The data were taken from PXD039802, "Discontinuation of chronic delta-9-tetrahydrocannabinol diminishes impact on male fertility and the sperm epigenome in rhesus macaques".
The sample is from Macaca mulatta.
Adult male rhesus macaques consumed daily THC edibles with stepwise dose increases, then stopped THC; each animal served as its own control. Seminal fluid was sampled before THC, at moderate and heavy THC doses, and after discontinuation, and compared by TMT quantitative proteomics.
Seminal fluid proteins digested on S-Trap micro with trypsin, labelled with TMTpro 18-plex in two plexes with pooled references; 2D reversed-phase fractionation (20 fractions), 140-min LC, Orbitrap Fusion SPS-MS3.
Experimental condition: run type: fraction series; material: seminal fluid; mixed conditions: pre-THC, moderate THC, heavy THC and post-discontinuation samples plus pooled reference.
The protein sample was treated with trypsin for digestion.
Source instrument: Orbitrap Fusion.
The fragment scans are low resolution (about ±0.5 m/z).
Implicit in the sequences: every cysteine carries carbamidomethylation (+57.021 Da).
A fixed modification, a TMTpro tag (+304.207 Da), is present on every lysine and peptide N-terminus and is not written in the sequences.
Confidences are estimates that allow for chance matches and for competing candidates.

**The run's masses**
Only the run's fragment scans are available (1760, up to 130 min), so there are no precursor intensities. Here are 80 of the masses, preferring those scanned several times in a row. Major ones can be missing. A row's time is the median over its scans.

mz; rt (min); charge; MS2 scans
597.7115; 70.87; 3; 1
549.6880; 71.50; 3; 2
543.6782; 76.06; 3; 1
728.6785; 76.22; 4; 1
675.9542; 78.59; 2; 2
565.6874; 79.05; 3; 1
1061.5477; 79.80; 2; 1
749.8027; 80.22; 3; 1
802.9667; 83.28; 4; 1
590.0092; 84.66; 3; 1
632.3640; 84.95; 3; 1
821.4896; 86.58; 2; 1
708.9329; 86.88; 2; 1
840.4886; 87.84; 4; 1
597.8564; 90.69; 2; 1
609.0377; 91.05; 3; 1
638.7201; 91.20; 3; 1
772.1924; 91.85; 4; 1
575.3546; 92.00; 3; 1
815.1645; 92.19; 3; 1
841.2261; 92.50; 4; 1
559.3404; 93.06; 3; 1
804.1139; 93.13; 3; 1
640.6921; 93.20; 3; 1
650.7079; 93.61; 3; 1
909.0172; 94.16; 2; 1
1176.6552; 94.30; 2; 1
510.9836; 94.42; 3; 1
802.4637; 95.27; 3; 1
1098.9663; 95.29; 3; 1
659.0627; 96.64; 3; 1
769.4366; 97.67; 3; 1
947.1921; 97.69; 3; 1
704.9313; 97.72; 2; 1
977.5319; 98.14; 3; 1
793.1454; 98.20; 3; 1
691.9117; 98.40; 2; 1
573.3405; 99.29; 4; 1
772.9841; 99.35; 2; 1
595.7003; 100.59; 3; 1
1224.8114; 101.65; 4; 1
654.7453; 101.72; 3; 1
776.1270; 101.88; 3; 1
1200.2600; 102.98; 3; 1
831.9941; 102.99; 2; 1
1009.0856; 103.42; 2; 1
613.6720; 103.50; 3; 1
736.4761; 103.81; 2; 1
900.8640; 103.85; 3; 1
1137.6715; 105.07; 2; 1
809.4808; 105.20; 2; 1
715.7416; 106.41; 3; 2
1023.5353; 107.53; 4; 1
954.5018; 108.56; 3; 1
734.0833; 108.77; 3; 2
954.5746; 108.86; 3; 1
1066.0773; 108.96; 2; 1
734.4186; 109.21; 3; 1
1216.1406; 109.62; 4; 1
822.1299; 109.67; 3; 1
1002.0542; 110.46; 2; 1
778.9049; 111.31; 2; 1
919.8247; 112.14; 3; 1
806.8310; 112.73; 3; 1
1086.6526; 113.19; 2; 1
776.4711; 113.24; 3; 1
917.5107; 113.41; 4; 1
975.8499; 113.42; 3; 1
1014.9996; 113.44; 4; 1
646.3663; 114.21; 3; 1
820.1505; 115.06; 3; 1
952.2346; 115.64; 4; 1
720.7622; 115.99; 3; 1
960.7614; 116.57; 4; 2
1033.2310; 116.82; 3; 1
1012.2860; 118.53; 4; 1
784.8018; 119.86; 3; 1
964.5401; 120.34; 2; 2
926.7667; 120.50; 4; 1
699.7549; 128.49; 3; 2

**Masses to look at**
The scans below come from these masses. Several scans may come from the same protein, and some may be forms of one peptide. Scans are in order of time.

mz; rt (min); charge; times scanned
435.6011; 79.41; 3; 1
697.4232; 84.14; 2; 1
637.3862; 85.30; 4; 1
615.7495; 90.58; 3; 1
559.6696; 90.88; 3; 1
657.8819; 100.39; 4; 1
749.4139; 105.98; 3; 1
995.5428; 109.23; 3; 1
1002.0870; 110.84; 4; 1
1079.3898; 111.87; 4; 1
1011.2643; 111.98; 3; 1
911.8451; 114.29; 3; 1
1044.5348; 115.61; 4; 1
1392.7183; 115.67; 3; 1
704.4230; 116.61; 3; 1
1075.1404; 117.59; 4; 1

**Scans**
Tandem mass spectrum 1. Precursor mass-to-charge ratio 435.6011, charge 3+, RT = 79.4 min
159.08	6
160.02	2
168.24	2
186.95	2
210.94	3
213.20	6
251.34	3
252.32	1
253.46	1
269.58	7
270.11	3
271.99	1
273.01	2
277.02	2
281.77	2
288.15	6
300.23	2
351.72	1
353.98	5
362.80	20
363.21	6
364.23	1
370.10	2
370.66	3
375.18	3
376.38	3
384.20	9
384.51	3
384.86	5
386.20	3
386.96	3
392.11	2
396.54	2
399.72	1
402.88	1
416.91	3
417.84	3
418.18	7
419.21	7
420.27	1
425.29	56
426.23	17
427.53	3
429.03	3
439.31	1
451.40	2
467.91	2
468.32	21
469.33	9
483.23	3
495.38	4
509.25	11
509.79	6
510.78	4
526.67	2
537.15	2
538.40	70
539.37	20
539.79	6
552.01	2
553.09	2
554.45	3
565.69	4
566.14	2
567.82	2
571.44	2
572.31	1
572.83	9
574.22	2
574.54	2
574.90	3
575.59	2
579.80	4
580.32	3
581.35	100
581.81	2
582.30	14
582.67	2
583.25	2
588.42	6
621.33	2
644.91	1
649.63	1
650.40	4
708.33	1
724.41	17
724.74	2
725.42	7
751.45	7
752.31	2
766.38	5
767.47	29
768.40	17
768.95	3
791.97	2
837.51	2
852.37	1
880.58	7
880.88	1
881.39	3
Top hit: YLWLHLR (0.99)
Source protein: Aminopeptidase (ENPEP, F7GTW9)
Labelled peaks: immonium W 159.08, y2 288.15, y5(2+) 362.80, b3(2+) 384.20, y3 425.29, y3 M+1 426.23, b1 468.32, b1 M+1 469.33, b5(2+) 509.25, y4 538.40, y4 M+1 539.37, b2 581.35, y5 724.41, b3 767.47, b3 M+1 768.40, y6 837.51, b4 880.58

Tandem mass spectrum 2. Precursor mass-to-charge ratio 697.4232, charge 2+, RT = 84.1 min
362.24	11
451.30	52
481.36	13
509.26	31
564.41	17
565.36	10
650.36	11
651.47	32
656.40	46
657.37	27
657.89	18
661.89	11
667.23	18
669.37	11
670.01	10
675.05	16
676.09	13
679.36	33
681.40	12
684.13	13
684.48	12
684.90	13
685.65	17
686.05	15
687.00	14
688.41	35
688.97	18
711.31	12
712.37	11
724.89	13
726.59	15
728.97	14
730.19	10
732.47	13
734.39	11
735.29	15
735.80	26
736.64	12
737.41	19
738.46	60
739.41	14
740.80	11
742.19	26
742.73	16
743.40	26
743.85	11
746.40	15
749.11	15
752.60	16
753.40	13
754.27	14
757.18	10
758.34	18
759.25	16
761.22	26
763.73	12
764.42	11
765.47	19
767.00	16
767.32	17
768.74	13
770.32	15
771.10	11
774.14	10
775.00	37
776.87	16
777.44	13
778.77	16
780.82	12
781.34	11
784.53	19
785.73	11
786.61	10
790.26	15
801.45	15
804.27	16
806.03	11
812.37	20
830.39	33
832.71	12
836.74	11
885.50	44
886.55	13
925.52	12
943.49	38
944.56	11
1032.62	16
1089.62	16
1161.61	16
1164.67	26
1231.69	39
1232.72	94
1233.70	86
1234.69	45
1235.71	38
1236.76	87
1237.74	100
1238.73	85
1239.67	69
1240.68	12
Top hit: GFFSSLK (0.98)
Source protein: Aminopeptidase (ERAP1, A0A1D5Q8U0)
Labelled peaks: b1 362.24, y1 451.30, a2 481.36, b2 509.26, y2 564.41, y3 651.47, b3 656.40, parent-H2O(2+) 688.41, y4 738.46, y4 M+1 739.41, b4 743.40, b5-H2O 812.37, b5 830.39, y5 885.50, y5 M+1 886.55, b6-H2O 925.52, b6 943.49, b6 M+1 944.56, y6 1032.62

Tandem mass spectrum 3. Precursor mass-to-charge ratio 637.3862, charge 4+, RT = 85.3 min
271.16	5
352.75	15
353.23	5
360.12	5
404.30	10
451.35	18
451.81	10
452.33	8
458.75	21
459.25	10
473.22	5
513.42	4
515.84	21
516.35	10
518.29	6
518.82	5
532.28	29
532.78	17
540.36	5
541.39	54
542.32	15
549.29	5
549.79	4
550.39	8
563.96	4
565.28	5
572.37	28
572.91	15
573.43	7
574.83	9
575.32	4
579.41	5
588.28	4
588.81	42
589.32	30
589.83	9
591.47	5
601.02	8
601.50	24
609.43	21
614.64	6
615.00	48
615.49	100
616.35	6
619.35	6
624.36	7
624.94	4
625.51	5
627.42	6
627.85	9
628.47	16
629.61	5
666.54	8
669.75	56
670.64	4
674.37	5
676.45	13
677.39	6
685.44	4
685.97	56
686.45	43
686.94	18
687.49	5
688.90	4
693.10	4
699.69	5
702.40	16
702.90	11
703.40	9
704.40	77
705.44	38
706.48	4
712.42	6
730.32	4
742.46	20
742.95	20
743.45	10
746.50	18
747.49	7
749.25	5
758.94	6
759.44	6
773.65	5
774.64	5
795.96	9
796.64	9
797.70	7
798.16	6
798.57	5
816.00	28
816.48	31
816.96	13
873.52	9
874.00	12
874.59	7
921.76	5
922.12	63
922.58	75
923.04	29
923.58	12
Top hit: VHYPDFLVQIQRPVVK (0.99)
Source protein: Prominin 2 (PROM2, A0A5F8ALX6)
Labelled peaks: b3(2+) 352.75, b1 404.30, y1 451.35, b5(2+) 458.75, a2 513.42, b6(2+) or y2-H2O 532.28, b2 541.39, b2 M+1 542.32, y2 550.39, b7(2+) 588.81, y13(3+) 615.49, y14(3+) 669.75, a3 676.45, y9(2+) 685.97, b9(2+) 702.40, b3 704.40, b3 M+1 705.44, y10(2+) 742.46, y4 746.50, y4 M+1 747.49, y11(2+) 816.48, y12(2+) 874.00, y13(2+) 922.12

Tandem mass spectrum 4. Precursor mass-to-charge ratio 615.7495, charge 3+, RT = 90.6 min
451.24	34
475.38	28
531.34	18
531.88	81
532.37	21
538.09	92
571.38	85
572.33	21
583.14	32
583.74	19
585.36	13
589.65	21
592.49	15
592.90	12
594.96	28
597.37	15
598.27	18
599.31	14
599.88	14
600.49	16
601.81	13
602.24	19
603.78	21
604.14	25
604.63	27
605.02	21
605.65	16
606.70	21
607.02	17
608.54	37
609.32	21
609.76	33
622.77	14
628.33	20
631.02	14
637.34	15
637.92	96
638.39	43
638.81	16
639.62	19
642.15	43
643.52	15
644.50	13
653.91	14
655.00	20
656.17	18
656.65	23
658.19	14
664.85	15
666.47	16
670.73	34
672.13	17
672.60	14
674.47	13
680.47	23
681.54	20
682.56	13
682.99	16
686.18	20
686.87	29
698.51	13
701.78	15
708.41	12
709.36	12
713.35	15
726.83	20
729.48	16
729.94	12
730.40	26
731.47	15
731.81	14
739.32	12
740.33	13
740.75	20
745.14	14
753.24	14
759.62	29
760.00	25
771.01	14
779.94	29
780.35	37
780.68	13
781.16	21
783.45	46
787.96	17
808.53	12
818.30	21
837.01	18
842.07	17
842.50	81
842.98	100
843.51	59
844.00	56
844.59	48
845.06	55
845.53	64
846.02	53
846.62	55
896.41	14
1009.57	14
Top hit: KVILPDLAVLR (0.90)
Source protein: 1-phosphatidylinositol 4,5-bisphosphate phosphodiesterase (PLCB4, H9FVW1)
Labelled peaks: b4(2+) 531.88, y5 571.38, y5 M+1 572.33, b6(2+) 637.92, b8(2+) 729.94, y7 783.45, y8 896.41, y9 1009.57

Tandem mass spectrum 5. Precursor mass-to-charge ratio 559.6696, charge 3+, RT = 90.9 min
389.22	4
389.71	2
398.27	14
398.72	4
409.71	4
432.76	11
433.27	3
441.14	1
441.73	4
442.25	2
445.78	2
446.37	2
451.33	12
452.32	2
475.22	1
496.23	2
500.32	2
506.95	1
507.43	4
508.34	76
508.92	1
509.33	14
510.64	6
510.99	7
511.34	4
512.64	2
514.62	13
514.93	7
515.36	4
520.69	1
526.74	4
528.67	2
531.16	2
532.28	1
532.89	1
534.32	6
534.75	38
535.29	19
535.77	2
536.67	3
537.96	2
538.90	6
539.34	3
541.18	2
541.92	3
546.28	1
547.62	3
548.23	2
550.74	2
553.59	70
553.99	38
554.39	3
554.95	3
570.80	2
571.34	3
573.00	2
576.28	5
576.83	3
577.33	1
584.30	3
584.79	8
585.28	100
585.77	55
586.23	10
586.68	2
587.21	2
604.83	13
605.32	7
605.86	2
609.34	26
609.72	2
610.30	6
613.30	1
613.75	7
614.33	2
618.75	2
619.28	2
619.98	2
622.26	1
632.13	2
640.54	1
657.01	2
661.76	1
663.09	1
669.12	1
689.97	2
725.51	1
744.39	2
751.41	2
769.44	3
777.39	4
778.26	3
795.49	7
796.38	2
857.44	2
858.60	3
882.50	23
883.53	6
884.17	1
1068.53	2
Top hit: YSLTIWTGK (0.95)
Source protein: Family with sequence similarity 151 member B (FAM151B, A0A1D5RGS8)
Labelled peaks: y4(2+) 398.27, b5-H2O(2+) 432.76, b5(2+) 441.73, y1 451.33, y1 M+1 452.32, y2 508.34, b6(2+) 534.75, parent-H2O(3+) 553.59, b7(2+) 585.28, b8-H2O(2+) 604.83, y3 609.34, b4 769.44, y4 795.49, y4 M+1 796.38, b5 882.50, b5 M+1 883.53

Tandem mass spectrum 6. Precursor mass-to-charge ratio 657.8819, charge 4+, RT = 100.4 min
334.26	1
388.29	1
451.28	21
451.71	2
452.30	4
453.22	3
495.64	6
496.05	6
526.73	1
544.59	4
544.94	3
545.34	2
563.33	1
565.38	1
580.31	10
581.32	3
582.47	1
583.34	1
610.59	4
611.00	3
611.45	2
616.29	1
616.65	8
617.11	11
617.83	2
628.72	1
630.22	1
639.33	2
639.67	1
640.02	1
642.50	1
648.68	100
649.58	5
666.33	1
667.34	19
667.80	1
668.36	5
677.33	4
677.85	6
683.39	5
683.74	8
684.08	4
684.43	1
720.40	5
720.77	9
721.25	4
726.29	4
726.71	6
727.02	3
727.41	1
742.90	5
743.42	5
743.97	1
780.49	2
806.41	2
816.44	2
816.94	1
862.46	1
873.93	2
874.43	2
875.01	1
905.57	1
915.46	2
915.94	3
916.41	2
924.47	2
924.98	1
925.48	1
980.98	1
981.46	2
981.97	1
Top hit: QLMEVFKFDTISEK as its M+1 isotope (0.99)
Source protein: Antithrombin-III (SERPINC1, A0N066)
Labelled peaks: y1 451.28, y2 580.31, y2 M+1 581.32, y3 667.34, b3 677.33, b7(2+) 742.90, b9(2+) 873.93, b10(2+) 924.47

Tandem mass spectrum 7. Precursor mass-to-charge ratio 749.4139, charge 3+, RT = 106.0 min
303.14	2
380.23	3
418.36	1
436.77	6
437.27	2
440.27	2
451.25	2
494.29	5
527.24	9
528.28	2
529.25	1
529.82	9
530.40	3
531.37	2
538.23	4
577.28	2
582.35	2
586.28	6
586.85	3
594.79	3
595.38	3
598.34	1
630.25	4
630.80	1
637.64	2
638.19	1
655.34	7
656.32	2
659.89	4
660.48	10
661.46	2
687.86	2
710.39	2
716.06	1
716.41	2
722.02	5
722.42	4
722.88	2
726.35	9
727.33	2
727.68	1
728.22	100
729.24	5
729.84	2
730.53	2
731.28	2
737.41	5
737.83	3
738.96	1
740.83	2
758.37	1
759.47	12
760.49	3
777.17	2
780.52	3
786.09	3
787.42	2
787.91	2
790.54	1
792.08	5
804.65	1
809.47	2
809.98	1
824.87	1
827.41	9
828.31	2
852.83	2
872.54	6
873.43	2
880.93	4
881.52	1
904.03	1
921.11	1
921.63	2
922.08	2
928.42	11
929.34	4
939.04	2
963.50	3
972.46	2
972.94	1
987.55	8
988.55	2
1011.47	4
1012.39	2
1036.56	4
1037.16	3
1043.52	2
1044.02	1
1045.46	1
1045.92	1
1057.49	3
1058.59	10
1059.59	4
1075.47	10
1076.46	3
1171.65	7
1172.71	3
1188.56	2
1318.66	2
Top hit: IIEVIDAIM[+15.9949]TTAQSHQR (0.99)
Source protein: ATP-dependent 6-phosphofructokinase (PFKP, H9FVT1)
Labelled peaks: y3 440.27, y4 527.24, y4 M+1 528.28, y9(2+) 538.23, y10(2+) 594.79, y11(2+) 630.25, y5 655.34, y5 M+1 656.32, b9(2+) 659.89, b3 660.48, b3 M+1 661.46, y12(2+) 687.86, b10(2+) 710.39, y6 726.35, y6 M+1 727.33, b4 759.47, b4 M+1 760.49, b12-H2O(2+) 787.42, y7 827.41, y7 M+1 828.31, b5 872.54, b5 M+1 873.43, y8 928.42, y8 M+1 929.34, b15(2+) 972.46, b6 987.55, b6 M+1 988.55, b16(2+) 1036.56, y9-H2O 1057.49, b7 1058.59, b7 M+1 1059.59, y9 1075.47, y9 M+1 1076.46, b8 1171.65, b8 M+1 1172.71

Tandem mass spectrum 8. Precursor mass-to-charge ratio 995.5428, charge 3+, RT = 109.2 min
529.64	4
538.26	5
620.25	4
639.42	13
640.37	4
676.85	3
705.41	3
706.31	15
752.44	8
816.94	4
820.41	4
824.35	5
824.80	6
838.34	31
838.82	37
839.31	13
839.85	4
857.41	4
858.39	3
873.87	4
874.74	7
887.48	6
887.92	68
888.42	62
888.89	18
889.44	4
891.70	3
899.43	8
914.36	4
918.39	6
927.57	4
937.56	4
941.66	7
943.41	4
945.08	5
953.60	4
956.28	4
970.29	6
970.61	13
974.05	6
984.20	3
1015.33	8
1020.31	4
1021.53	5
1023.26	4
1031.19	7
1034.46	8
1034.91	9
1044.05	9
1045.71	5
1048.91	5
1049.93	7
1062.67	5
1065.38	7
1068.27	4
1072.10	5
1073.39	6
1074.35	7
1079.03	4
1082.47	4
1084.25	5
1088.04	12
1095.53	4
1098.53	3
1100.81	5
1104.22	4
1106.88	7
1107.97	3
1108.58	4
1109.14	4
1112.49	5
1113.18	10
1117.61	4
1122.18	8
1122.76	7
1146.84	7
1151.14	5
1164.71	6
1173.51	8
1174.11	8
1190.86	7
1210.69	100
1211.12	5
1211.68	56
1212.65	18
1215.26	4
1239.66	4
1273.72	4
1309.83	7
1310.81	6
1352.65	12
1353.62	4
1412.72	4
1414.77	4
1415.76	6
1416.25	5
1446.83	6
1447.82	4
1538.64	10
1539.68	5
Top hit: GSEGAPDTGYLWHVPLTFITSK (0.99)
Source protein: Aminopeptidase (ERAP1, A0A1D5Q8U0)
Labelled peaks: y2 538.26, y3 639.42, y3 M+1 640.37, b5 706.31, y4 752.44, y11(2+) 816.94, b13(2+) 838.82, b14(2+) 887.92, y5 899.43, b7 918.39, b17-H2O(2+) or y15(2+) 1034.46, y8 1210.69, y9 1309.83, y9 M+1 1310.81, b11 1352.65, b11 M+1 1353.62, y10 1446.83, y10 M+1 1447.82, b12 1538.64, b12 M+1 1539.68

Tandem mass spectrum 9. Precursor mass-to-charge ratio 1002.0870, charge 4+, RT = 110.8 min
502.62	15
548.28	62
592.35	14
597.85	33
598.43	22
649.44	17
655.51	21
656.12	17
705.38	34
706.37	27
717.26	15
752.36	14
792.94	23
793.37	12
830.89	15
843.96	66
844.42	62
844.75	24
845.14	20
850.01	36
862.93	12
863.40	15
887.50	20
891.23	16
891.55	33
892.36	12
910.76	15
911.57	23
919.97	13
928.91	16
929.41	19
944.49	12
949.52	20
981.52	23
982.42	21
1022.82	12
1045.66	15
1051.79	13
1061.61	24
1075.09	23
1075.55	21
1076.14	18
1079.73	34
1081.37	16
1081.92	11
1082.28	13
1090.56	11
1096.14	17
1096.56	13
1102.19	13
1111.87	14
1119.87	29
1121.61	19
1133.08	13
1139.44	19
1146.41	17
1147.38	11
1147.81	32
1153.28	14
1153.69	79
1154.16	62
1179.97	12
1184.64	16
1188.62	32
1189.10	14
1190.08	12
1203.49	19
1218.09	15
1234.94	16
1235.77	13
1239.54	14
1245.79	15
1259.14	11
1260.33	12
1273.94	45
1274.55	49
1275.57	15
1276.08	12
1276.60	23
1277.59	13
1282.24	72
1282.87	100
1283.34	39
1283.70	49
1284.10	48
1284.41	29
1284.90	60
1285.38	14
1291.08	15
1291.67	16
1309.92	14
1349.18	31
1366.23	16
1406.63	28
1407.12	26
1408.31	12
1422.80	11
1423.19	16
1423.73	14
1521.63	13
Top hit: GTELWLGVDALGLNIYEKDDKLTPK (0.99)
Source protein: Ezrin (EZR, F6QSQ3)
Labelled peaks: y2 548.28, b3 592.35, y5(2+) 597.85, y3 649.44, b4 705.38, b5 891.55, b5 M+1 892.36, b7 1061.61, b17(2+) or y10(2+) 1075.09, b23(3+) 1153.69, y12(2+) 1188.62, y14(2+) 1273.94, b18-H2O(2+) 1282.24, y6 1309.92, b19(2+) 1349.18

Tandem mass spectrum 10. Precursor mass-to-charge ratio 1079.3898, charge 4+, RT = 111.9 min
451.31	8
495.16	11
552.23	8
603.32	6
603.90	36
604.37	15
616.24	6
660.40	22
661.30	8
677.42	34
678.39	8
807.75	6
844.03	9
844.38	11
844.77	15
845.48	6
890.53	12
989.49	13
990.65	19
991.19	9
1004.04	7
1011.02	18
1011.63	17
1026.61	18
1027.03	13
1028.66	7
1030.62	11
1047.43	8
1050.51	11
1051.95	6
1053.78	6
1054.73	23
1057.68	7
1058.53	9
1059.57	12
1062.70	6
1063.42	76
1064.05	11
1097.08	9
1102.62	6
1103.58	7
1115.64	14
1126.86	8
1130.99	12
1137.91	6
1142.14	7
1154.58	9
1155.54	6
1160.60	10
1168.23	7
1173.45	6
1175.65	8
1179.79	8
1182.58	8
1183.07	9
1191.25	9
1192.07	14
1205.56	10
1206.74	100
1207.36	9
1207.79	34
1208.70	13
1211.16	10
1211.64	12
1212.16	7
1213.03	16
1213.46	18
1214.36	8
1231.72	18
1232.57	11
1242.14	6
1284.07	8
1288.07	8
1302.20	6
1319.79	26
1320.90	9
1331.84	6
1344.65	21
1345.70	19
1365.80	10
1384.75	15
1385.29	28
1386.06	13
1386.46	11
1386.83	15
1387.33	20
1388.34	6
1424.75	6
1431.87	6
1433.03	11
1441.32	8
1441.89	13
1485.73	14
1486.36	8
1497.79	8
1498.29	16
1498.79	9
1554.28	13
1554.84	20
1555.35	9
Top hit: VAEGTQVLELPFKGDDITM[+15.9949]VLILPKPEK as its M+1 isotope (0.99)
Source protein: Antithrombin-III (SERPINC1, A0N066)
Labelled peaks: y1 451.31, y5(2+) 603.90, b3 604.37, y3-NH3 or y6(2+) 660.40, y3 677.42, y3 M+1 678.39, b6 890.53, b7 989.49, b14-H2O(2+) 1030.62, b15(2+) 1097.08, b8 1102.62, b16(2+) 1154.58, y5 1206.74, b17(2+) 1211.64, b9 1231.72, b9 M+1 1232.57, y6 1319.79, y6 M+1 1320.90, b10 1344.65, b10 M+1 1345.70, b20(2+) 1384.75, b11-NH3 1424.75, b21(2+) 1441.32, b11 1441.89, b22(2+) 1498.29, b23(2+) 1554.84

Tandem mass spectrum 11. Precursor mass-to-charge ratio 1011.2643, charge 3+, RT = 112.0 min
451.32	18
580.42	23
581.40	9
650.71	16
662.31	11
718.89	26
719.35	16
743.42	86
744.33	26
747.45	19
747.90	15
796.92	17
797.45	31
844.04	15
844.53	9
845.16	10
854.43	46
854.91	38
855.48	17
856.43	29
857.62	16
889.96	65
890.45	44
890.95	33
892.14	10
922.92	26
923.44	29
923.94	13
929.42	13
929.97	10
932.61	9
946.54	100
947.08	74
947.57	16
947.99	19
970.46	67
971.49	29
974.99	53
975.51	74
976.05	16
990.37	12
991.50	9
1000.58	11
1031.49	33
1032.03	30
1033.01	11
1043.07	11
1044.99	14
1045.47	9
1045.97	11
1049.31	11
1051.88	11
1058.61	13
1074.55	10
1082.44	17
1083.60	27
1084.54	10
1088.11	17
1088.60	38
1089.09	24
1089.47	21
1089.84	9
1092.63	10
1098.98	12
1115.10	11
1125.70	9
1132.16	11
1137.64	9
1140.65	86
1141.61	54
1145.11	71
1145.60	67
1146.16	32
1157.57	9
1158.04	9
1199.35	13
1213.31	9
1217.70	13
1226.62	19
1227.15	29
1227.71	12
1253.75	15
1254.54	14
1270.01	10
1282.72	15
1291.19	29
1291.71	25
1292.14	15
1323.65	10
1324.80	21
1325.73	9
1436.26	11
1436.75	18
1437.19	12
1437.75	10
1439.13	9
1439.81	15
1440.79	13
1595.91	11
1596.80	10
Top hit: KGTELWLGVDALGLNIYEK (0.99)
Source protein: Ezrin (EZR, F6QSQ3)
Labelled peaks: y1 451.32, y2 580.42, y2 M+1 581.40, b7(2+) 718.89, y3 743.42, y3 M+1 744.33, b8(2+) 747.45, b9(2+) 797.45, b10(2+) 854.43, y4 856.43, y4 M+1 857.62, b11(2+) 889.96, b12(2+) 946.54, y5 970.46, y5 M+1 971.49, b13(2+) 975.51, b14(2+) 1031.49, y6 1083.60, y6 M+1 1084.54, b15(2+) 1088.60, b5 1137.64, y7 1140.65, y7 M+1 1141.61, b16(2+) 1145.11, b17(2+) 1226.62, y8 1253.75, b18(2+) 1291.19, b6 1323.65, y9 1324.80, y9 M+1 1325.73, b7 1436.75, y10 1439.81, y10 M+1 1440.79, y12 1595.91, y12 M+1 1596.80

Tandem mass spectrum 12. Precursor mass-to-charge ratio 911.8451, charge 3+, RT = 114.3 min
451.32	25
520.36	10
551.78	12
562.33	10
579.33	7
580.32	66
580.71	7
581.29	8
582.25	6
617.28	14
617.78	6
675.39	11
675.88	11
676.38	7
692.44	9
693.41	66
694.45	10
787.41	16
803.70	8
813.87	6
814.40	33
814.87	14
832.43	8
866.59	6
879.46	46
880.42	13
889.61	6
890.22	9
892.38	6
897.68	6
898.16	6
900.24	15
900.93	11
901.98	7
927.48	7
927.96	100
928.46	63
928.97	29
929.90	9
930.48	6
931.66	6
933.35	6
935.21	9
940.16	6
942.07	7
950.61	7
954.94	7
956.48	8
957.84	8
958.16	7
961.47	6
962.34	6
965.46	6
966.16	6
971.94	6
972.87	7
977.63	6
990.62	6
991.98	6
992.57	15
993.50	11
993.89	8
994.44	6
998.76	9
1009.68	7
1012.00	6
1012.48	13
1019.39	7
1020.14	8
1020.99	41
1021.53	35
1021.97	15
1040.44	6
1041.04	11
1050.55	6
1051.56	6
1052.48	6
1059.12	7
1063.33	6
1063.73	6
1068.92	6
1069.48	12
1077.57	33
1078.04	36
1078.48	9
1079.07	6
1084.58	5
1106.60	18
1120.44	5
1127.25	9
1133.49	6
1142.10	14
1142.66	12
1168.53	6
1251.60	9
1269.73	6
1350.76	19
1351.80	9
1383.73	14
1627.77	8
Top hit: NTPGIYTSLVNYNLWIEK (0.99)
Source protein: peptide-methionine (S)-S-oxide reductase (PRSS55, A0A1D5QR22)
Labelled peaks: y1 451.32, b2 520.36, y2-H2O 562.33, y2 580.32, b3 617.28, y3-H2O 675.39, b10(2+) 675.88, y8(2+) 692.44, y3 693.41, y3 M+1 694.45, b5 787.41, b12(2+) 814.40, y4 879.46, y4 M+1 880.42, y12(2+) 892.38, b14(2+) 927.96, b6 950.61, y5 992.57, y5 M+1 993.50, b15-H2O(2+) 1012.00, b15(2+) 1020.99, b7 1051.56, y15(2+) 1059.12, b16(2+) 1078.04, y6 1106.60, b17(2+) 1142.10, b9 1251.60, y7 1269.73, b10 1350.76, b10 M+1 1351.80, y8 1383.73, b12 1627.77

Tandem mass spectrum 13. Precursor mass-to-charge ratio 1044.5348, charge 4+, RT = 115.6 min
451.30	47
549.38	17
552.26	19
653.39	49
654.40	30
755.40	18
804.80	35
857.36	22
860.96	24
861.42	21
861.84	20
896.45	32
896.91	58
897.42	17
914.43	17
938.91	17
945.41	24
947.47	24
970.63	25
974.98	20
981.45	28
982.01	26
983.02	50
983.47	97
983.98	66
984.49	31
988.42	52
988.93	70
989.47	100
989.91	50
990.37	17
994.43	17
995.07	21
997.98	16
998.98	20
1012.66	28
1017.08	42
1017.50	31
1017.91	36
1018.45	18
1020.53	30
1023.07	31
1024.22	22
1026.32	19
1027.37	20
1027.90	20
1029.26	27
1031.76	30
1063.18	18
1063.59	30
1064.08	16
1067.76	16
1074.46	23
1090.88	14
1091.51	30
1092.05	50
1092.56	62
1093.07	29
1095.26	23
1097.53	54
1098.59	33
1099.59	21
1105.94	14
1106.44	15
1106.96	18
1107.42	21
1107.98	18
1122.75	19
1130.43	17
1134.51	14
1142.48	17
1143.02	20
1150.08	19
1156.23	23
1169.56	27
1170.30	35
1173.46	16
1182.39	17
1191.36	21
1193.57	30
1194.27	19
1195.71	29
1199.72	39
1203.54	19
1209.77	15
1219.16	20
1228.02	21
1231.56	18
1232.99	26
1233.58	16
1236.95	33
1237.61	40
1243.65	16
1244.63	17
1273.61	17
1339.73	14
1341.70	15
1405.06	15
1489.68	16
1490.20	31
Top hit: AFDFQGTCNYVLATTGCPGVNTQGLTPFTVTTK (0.90)
Source protein: VWFD domain-containing protein (F7GIC0)
Labelled peaks: y1 451.30, y2 552.26, y3 653.39, b6 970.63, y16(2+) 983.47, b16-H2O(2+) 1017.08, b16(2+) 1026.32, y17(2+) 1063.18, y18(2+) 1092.05, y7 1097.53, y7 M+1 1098.59, b17(2+) 1105.94, b8 1231.56

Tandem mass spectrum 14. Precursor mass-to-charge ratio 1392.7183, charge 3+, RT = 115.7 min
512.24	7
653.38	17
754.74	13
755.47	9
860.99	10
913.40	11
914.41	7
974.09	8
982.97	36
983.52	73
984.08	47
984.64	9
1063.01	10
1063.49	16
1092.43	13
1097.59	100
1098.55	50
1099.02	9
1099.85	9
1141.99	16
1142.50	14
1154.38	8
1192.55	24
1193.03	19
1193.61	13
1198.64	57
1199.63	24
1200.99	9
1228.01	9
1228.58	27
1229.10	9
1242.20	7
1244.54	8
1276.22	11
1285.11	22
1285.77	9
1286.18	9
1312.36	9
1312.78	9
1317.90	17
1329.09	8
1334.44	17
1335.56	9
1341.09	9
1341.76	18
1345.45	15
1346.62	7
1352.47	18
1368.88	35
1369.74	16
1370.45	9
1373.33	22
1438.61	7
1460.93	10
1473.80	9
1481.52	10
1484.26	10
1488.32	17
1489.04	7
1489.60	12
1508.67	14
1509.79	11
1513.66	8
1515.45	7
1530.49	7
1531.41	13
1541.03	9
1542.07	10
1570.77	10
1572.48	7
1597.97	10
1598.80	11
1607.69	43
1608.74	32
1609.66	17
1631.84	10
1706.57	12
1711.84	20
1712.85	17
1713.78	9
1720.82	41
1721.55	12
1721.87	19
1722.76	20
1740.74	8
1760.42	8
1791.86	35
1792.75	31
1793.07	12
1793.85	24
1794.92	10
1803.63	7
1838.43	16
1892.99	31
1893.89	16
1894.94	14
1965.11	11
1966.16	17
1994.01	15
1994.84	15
Top hit: AFDFQGTCNYVLATTGCPGVNTQGLTPFTVTTK as its M+1 isotope (0.75); AFDFQGTCNYVLATTGCPGVN[+0.9840]TQGLTPFTVTTK (0.15)
Either deamidation, or the instrument picked a heavier isotope.
Source protein: VWFD domain-containing protein (F7GIC0)
Labelled peaks (best match): y3 653.38, b5 913.40, b5 M+1 914.41, y16-H2O(2+) 974.09, y16(2+) 983.52, y17(2+) 1063.49, y7 1097.59, y7 M+1 1098.55, y19(2+) 1141.99, b18(2+) 1154.38, y20(2+) 1192.55, y8 1198.64, y8 M+1 1199.63, y21(2+) 1228.58, y22(2+) 1285.11, y23(2+) 1334.44, b9 1345.45, b9 M+1 1346.62, y10 1368.88, y10 M+1 1369.74, b25(2+) 1489.04, b10 1508.67, b10 M+1 1509.79, y12 1597.97, y12 M+1 1598.80, b11 1607.69, b11 M+1 1608.74, y28(2+) 1631.84, y13 1711.84, y13 M+1 1712.85, b12 1720.82, y30-H2O(2+) 1760.42, b13 1791.86, b13 M+1 1792.75, b14 1892.99, b14 M+1 1893.89, y16 1965.11, y16 M+1 1966.16, b15 1994.01, b15 M+1 1994.84

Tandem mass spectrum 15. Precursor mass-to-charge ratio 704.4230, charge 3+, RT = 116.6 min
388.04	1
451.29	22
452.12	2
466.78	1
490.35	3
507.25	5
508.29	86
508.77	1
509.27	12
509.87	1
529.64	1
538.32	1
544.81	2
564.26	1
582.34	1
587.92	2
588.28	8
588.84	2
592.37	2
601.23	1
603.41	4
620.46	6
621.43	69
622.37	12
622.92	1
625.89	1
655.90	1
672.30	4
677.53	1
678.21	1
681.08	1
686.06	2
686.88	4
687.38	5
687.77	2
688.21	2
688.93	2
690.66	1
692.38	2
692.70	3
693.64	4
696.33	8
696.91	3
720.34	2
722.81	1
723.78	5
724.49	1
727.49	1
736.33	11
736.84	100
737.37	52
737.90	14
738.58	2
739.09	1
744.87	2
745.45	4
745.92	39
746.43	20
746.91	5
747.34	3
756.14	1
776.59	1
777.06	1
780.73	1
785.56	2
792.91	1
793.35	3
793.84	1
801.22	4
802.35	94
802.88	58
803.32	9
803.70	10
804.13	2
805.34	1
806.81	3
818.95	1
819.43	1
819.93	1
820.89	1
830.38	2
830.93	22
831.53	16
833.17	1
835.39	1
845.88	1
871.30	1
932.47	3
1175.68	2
Top hit: VGQMVLSGVDTVLGK (0.99)
Source protein: Perilipin (PLIN3, A0A5F7ZAS1)
Labelled peaks: y1 451.29, y1 M+1 452.12, y2-H2O 490.35, y2 508.29, b9(2+) 588.28, y3-H2O 603.41, y3 621.43, y3 M+1 622.37, b12-H2O(2+) 736.84, b12(2+) 745.92, b13(2+) 802.35, b14(2+) 830.93, b6 932.47, b9 1175.68

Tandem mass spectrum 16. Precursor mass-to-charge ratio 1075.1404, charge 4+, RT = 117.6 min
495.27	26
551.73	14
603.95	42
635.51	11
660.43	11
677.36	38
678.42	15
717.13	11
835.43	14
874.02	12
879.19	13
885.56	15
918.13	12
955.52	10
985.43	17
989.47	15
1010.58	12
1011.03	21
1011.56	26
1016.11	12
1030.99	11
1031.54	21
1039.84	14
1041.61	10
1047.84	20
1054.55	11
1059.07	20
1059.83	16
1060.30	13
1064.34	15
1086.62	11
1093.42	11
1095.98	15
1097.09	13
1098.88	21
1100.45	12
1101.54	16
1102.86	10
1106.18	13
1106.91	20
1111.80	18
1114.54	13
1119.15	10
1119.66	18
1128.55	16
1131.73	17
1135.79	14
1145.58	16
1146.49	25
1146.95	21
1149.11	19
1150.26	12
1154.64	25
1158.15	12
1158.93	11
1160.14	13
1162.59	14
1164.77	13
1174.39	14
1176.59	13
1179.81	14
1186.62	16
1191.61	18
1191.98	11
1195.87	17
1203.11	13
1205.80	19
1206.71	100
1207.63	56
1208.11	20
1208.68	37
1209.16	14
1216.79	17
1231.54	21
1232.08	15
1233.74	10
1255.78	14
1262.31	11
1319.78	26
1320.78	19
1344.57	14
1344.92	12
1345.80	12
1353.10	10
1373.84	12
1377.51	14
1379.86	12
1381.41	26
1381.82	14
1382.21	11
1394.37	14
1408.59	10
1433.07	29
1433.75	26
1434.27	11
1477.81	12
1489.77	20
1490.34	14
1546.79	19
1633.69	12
Top hit: VAEGTQVLELPFKGDDITMVLILPKPEK (0.99)
Source protein: Antithrombin-III (SERPINC1, A0N066)
Labelled peaks: y5(2+) 603.95, y6(2+) or y3-NH3 660.43, y3 677.36, y3 M+1 678.42, b7 989.47, b14(2+) 1039.84, b16(2+) 1154.64, y5 1206.71, y5 M+1 1207.63, b9 1231.54, y6 1319.78, y6 M+1 1320.78, b10 1344.57, y7 or b21(2+) 1433.07, b22(2+) 1489.77

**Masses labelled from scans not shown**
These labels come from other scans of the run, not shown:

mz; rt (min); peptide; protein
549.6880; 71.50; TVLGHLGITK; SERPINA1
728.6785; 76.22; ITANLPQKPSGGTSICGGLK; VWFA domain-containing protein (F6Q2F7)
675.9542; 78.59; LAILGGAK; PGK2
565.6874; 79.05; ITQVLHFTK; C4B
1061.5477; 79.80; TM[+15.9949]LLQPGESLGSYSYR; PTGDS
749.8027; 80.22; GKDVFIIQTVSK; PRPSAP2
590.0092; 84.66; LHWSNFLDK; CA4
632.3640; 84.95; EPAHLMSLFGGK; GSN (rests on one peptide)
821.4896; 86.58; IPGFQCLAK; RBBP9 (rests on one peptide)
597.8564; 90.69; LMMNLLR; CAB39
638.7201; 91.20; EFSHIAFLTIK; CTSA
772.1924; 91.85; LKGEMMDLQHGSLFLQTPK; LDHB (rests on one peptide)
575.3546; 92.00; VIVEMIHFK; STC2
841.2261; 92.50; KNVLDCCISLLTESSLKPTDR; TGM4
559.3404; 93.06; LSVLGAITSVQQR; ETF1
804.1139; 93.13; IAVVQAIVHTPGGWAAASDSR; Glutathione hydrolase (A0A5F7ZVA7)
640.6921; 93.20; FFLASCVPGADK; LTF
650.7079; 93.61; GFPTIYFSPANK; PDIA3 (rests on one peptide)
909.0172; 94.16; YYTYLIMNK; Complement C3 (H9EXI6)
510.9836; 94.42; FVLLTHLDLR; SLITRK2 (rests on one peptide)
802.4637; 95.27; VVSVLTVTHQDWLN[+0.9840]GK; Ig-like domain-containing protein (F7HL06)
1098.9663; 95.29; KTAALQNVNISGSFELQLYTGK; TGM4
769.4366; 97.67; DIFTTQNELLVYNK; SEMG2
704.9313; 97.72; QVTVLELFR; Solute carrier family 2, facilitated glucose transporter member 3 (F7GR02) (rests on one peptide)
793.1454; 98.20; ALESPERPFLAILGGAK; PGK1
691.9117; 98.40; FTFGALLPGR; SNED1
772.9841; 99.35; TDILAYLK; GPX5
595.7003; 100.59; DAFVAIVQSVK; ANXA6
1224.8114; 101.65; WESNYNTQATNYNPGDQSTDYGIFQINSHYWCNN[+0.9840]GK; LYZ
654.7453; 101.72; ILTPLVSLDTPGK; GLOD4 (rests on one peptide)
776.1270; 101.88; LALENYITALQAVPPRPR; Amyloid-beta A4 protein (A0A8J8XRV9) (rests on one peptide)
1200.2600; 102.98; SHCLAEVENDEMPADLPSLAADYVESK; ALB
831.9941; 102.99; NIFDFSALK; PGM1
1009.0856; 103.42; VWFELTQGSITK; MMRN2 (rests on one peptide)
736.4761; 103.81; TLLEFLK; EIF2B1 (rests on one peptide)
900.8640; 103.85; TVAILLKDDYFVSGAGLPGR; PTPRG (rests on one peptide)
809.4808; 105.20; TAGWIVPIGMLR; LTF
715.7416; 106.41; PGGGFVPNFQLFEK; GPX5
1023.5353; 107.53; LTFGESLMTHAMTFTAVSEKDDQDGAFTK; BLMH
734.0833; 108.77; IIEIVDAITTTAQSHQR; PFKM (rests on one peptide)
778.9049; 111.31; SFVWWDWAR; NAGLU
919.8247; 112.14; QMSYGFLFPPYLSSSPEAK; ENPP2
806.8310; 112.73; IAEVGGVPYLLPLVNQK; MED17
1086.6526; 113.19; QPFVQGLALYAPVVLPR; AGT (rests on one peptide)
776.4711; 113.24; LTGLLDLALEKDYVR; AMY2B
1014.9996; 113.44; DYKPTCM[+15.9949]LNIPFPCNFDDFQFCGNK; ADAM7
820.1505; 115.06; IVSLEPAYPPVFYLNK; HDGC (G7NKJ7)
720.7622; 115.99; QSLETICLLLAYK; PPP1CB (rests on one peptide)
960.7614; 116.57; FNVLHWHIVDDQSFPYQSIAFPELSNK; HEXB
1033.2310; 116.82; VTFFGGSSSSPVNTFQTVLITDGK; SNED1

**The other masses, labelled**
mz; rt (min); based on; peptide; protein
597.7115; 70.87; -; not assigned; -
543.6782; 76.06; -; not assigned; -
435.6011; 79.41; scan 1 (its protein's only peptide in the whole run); YLWLHLR; ENPEP (rests on one peptide)
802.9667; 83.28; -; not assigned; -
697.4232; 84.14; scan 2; GFFSSLK; ERAP1
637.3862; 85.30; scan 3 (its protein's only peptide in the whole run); VHYPDFLVQIQRPVVK; PROM2 (rests on one peptide)
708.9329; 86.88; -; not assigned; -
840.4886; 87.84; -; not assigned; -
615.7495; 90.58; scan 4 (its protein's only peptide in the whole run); KVILPDLAVLR; PLCB4 (rests on one peptide)
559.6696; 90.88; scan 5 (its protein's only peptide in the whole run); YSLTIWTGK; FAM151B (rests on one peptide)
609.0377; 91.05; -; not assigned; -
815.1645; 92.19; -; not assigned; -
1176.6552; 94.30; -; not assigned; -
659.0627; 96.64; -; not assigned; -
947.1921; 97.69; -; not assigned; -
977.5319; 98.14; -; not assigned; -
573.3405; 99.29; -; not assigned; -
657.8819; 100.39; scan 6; QLMEVFKFDTISEK as its M+1 isotope; SERPINC1
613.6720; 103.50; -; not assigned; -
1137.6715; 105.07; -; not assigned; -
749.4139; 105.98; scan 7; IIEVIDAIM[+15.9949]TTAQSHQR; PFKP
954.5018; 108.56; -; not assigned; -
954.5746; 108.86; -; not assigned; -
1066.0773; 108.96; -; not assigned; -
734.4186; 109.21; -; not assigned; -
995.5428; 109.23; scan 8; GSEGAPDTGYLWHVPLTFITSK; ERAP1
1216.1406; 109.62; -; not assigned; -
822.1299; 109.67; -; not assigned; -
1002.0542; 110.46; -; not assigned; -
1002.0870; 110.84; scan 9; GTELWLGVDALGLNIYEKDDKLTPK; EZR
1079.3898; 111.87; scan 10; VAEGTQVLELPFKGDDITM[+15.9949]VLILPKPEK as its M+1 isotope; SERPINC1
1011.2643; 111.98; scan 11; KGTELWLGVDALGLNIYEK; EZR
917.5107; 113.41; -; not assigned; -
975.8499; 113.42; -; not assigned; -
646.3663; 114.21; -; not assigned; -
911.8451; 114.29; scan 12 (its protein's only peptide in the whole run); NTPGIYTSLVNYNLWIEK; PRSS55 (rests on one peptide)
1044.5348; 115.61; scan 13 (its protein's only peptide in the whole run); AFDFQGTCNYVLATTGCPGVNTQGLTPFTVTTK; VWFD domain-containing protein (F7GIC0) (rests on one peptide)
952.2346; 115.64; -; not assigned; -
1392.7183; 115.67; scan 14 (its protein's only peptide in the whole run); AFDFQGTCNYVLATTGCPGVNTQGLTPFTVTTK as its M+1 isotope (uncertain); VWFD domain-containing protein (F7GIC0) (rests on one peptide)
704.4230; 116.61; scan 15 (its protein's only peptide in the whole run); VGQMVLSGVDTVLGK; PLIN3 (rests on one peptide)
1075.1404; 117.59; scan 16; VAEGTQVLELPFKGDDITMVLILPKPEK; SERPINC1
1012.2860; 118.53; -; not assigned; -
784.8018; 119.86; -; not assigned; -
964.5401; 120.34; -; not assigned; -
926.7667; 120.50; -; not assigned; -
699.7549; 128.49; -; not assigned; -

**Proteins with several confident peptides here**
- Scans 2 and 8: 2 peptides of Aminopeptidase (ERAP1, A0A1D5Q8U0). These scans cover residues 552-573 and 893-899 of its 941 residues.
- Scans 6, 10 and 16: 2 peptides of Antithrombin-III (SERPINC1, A0N066). These scans cover residues 133-146 and 295-322 of its 464 residues.
- Scans 9 and 11: 2 peptides of Ezrin (EZR, F6QSQ3). These scans cover residues 224-249 of its 598 residues.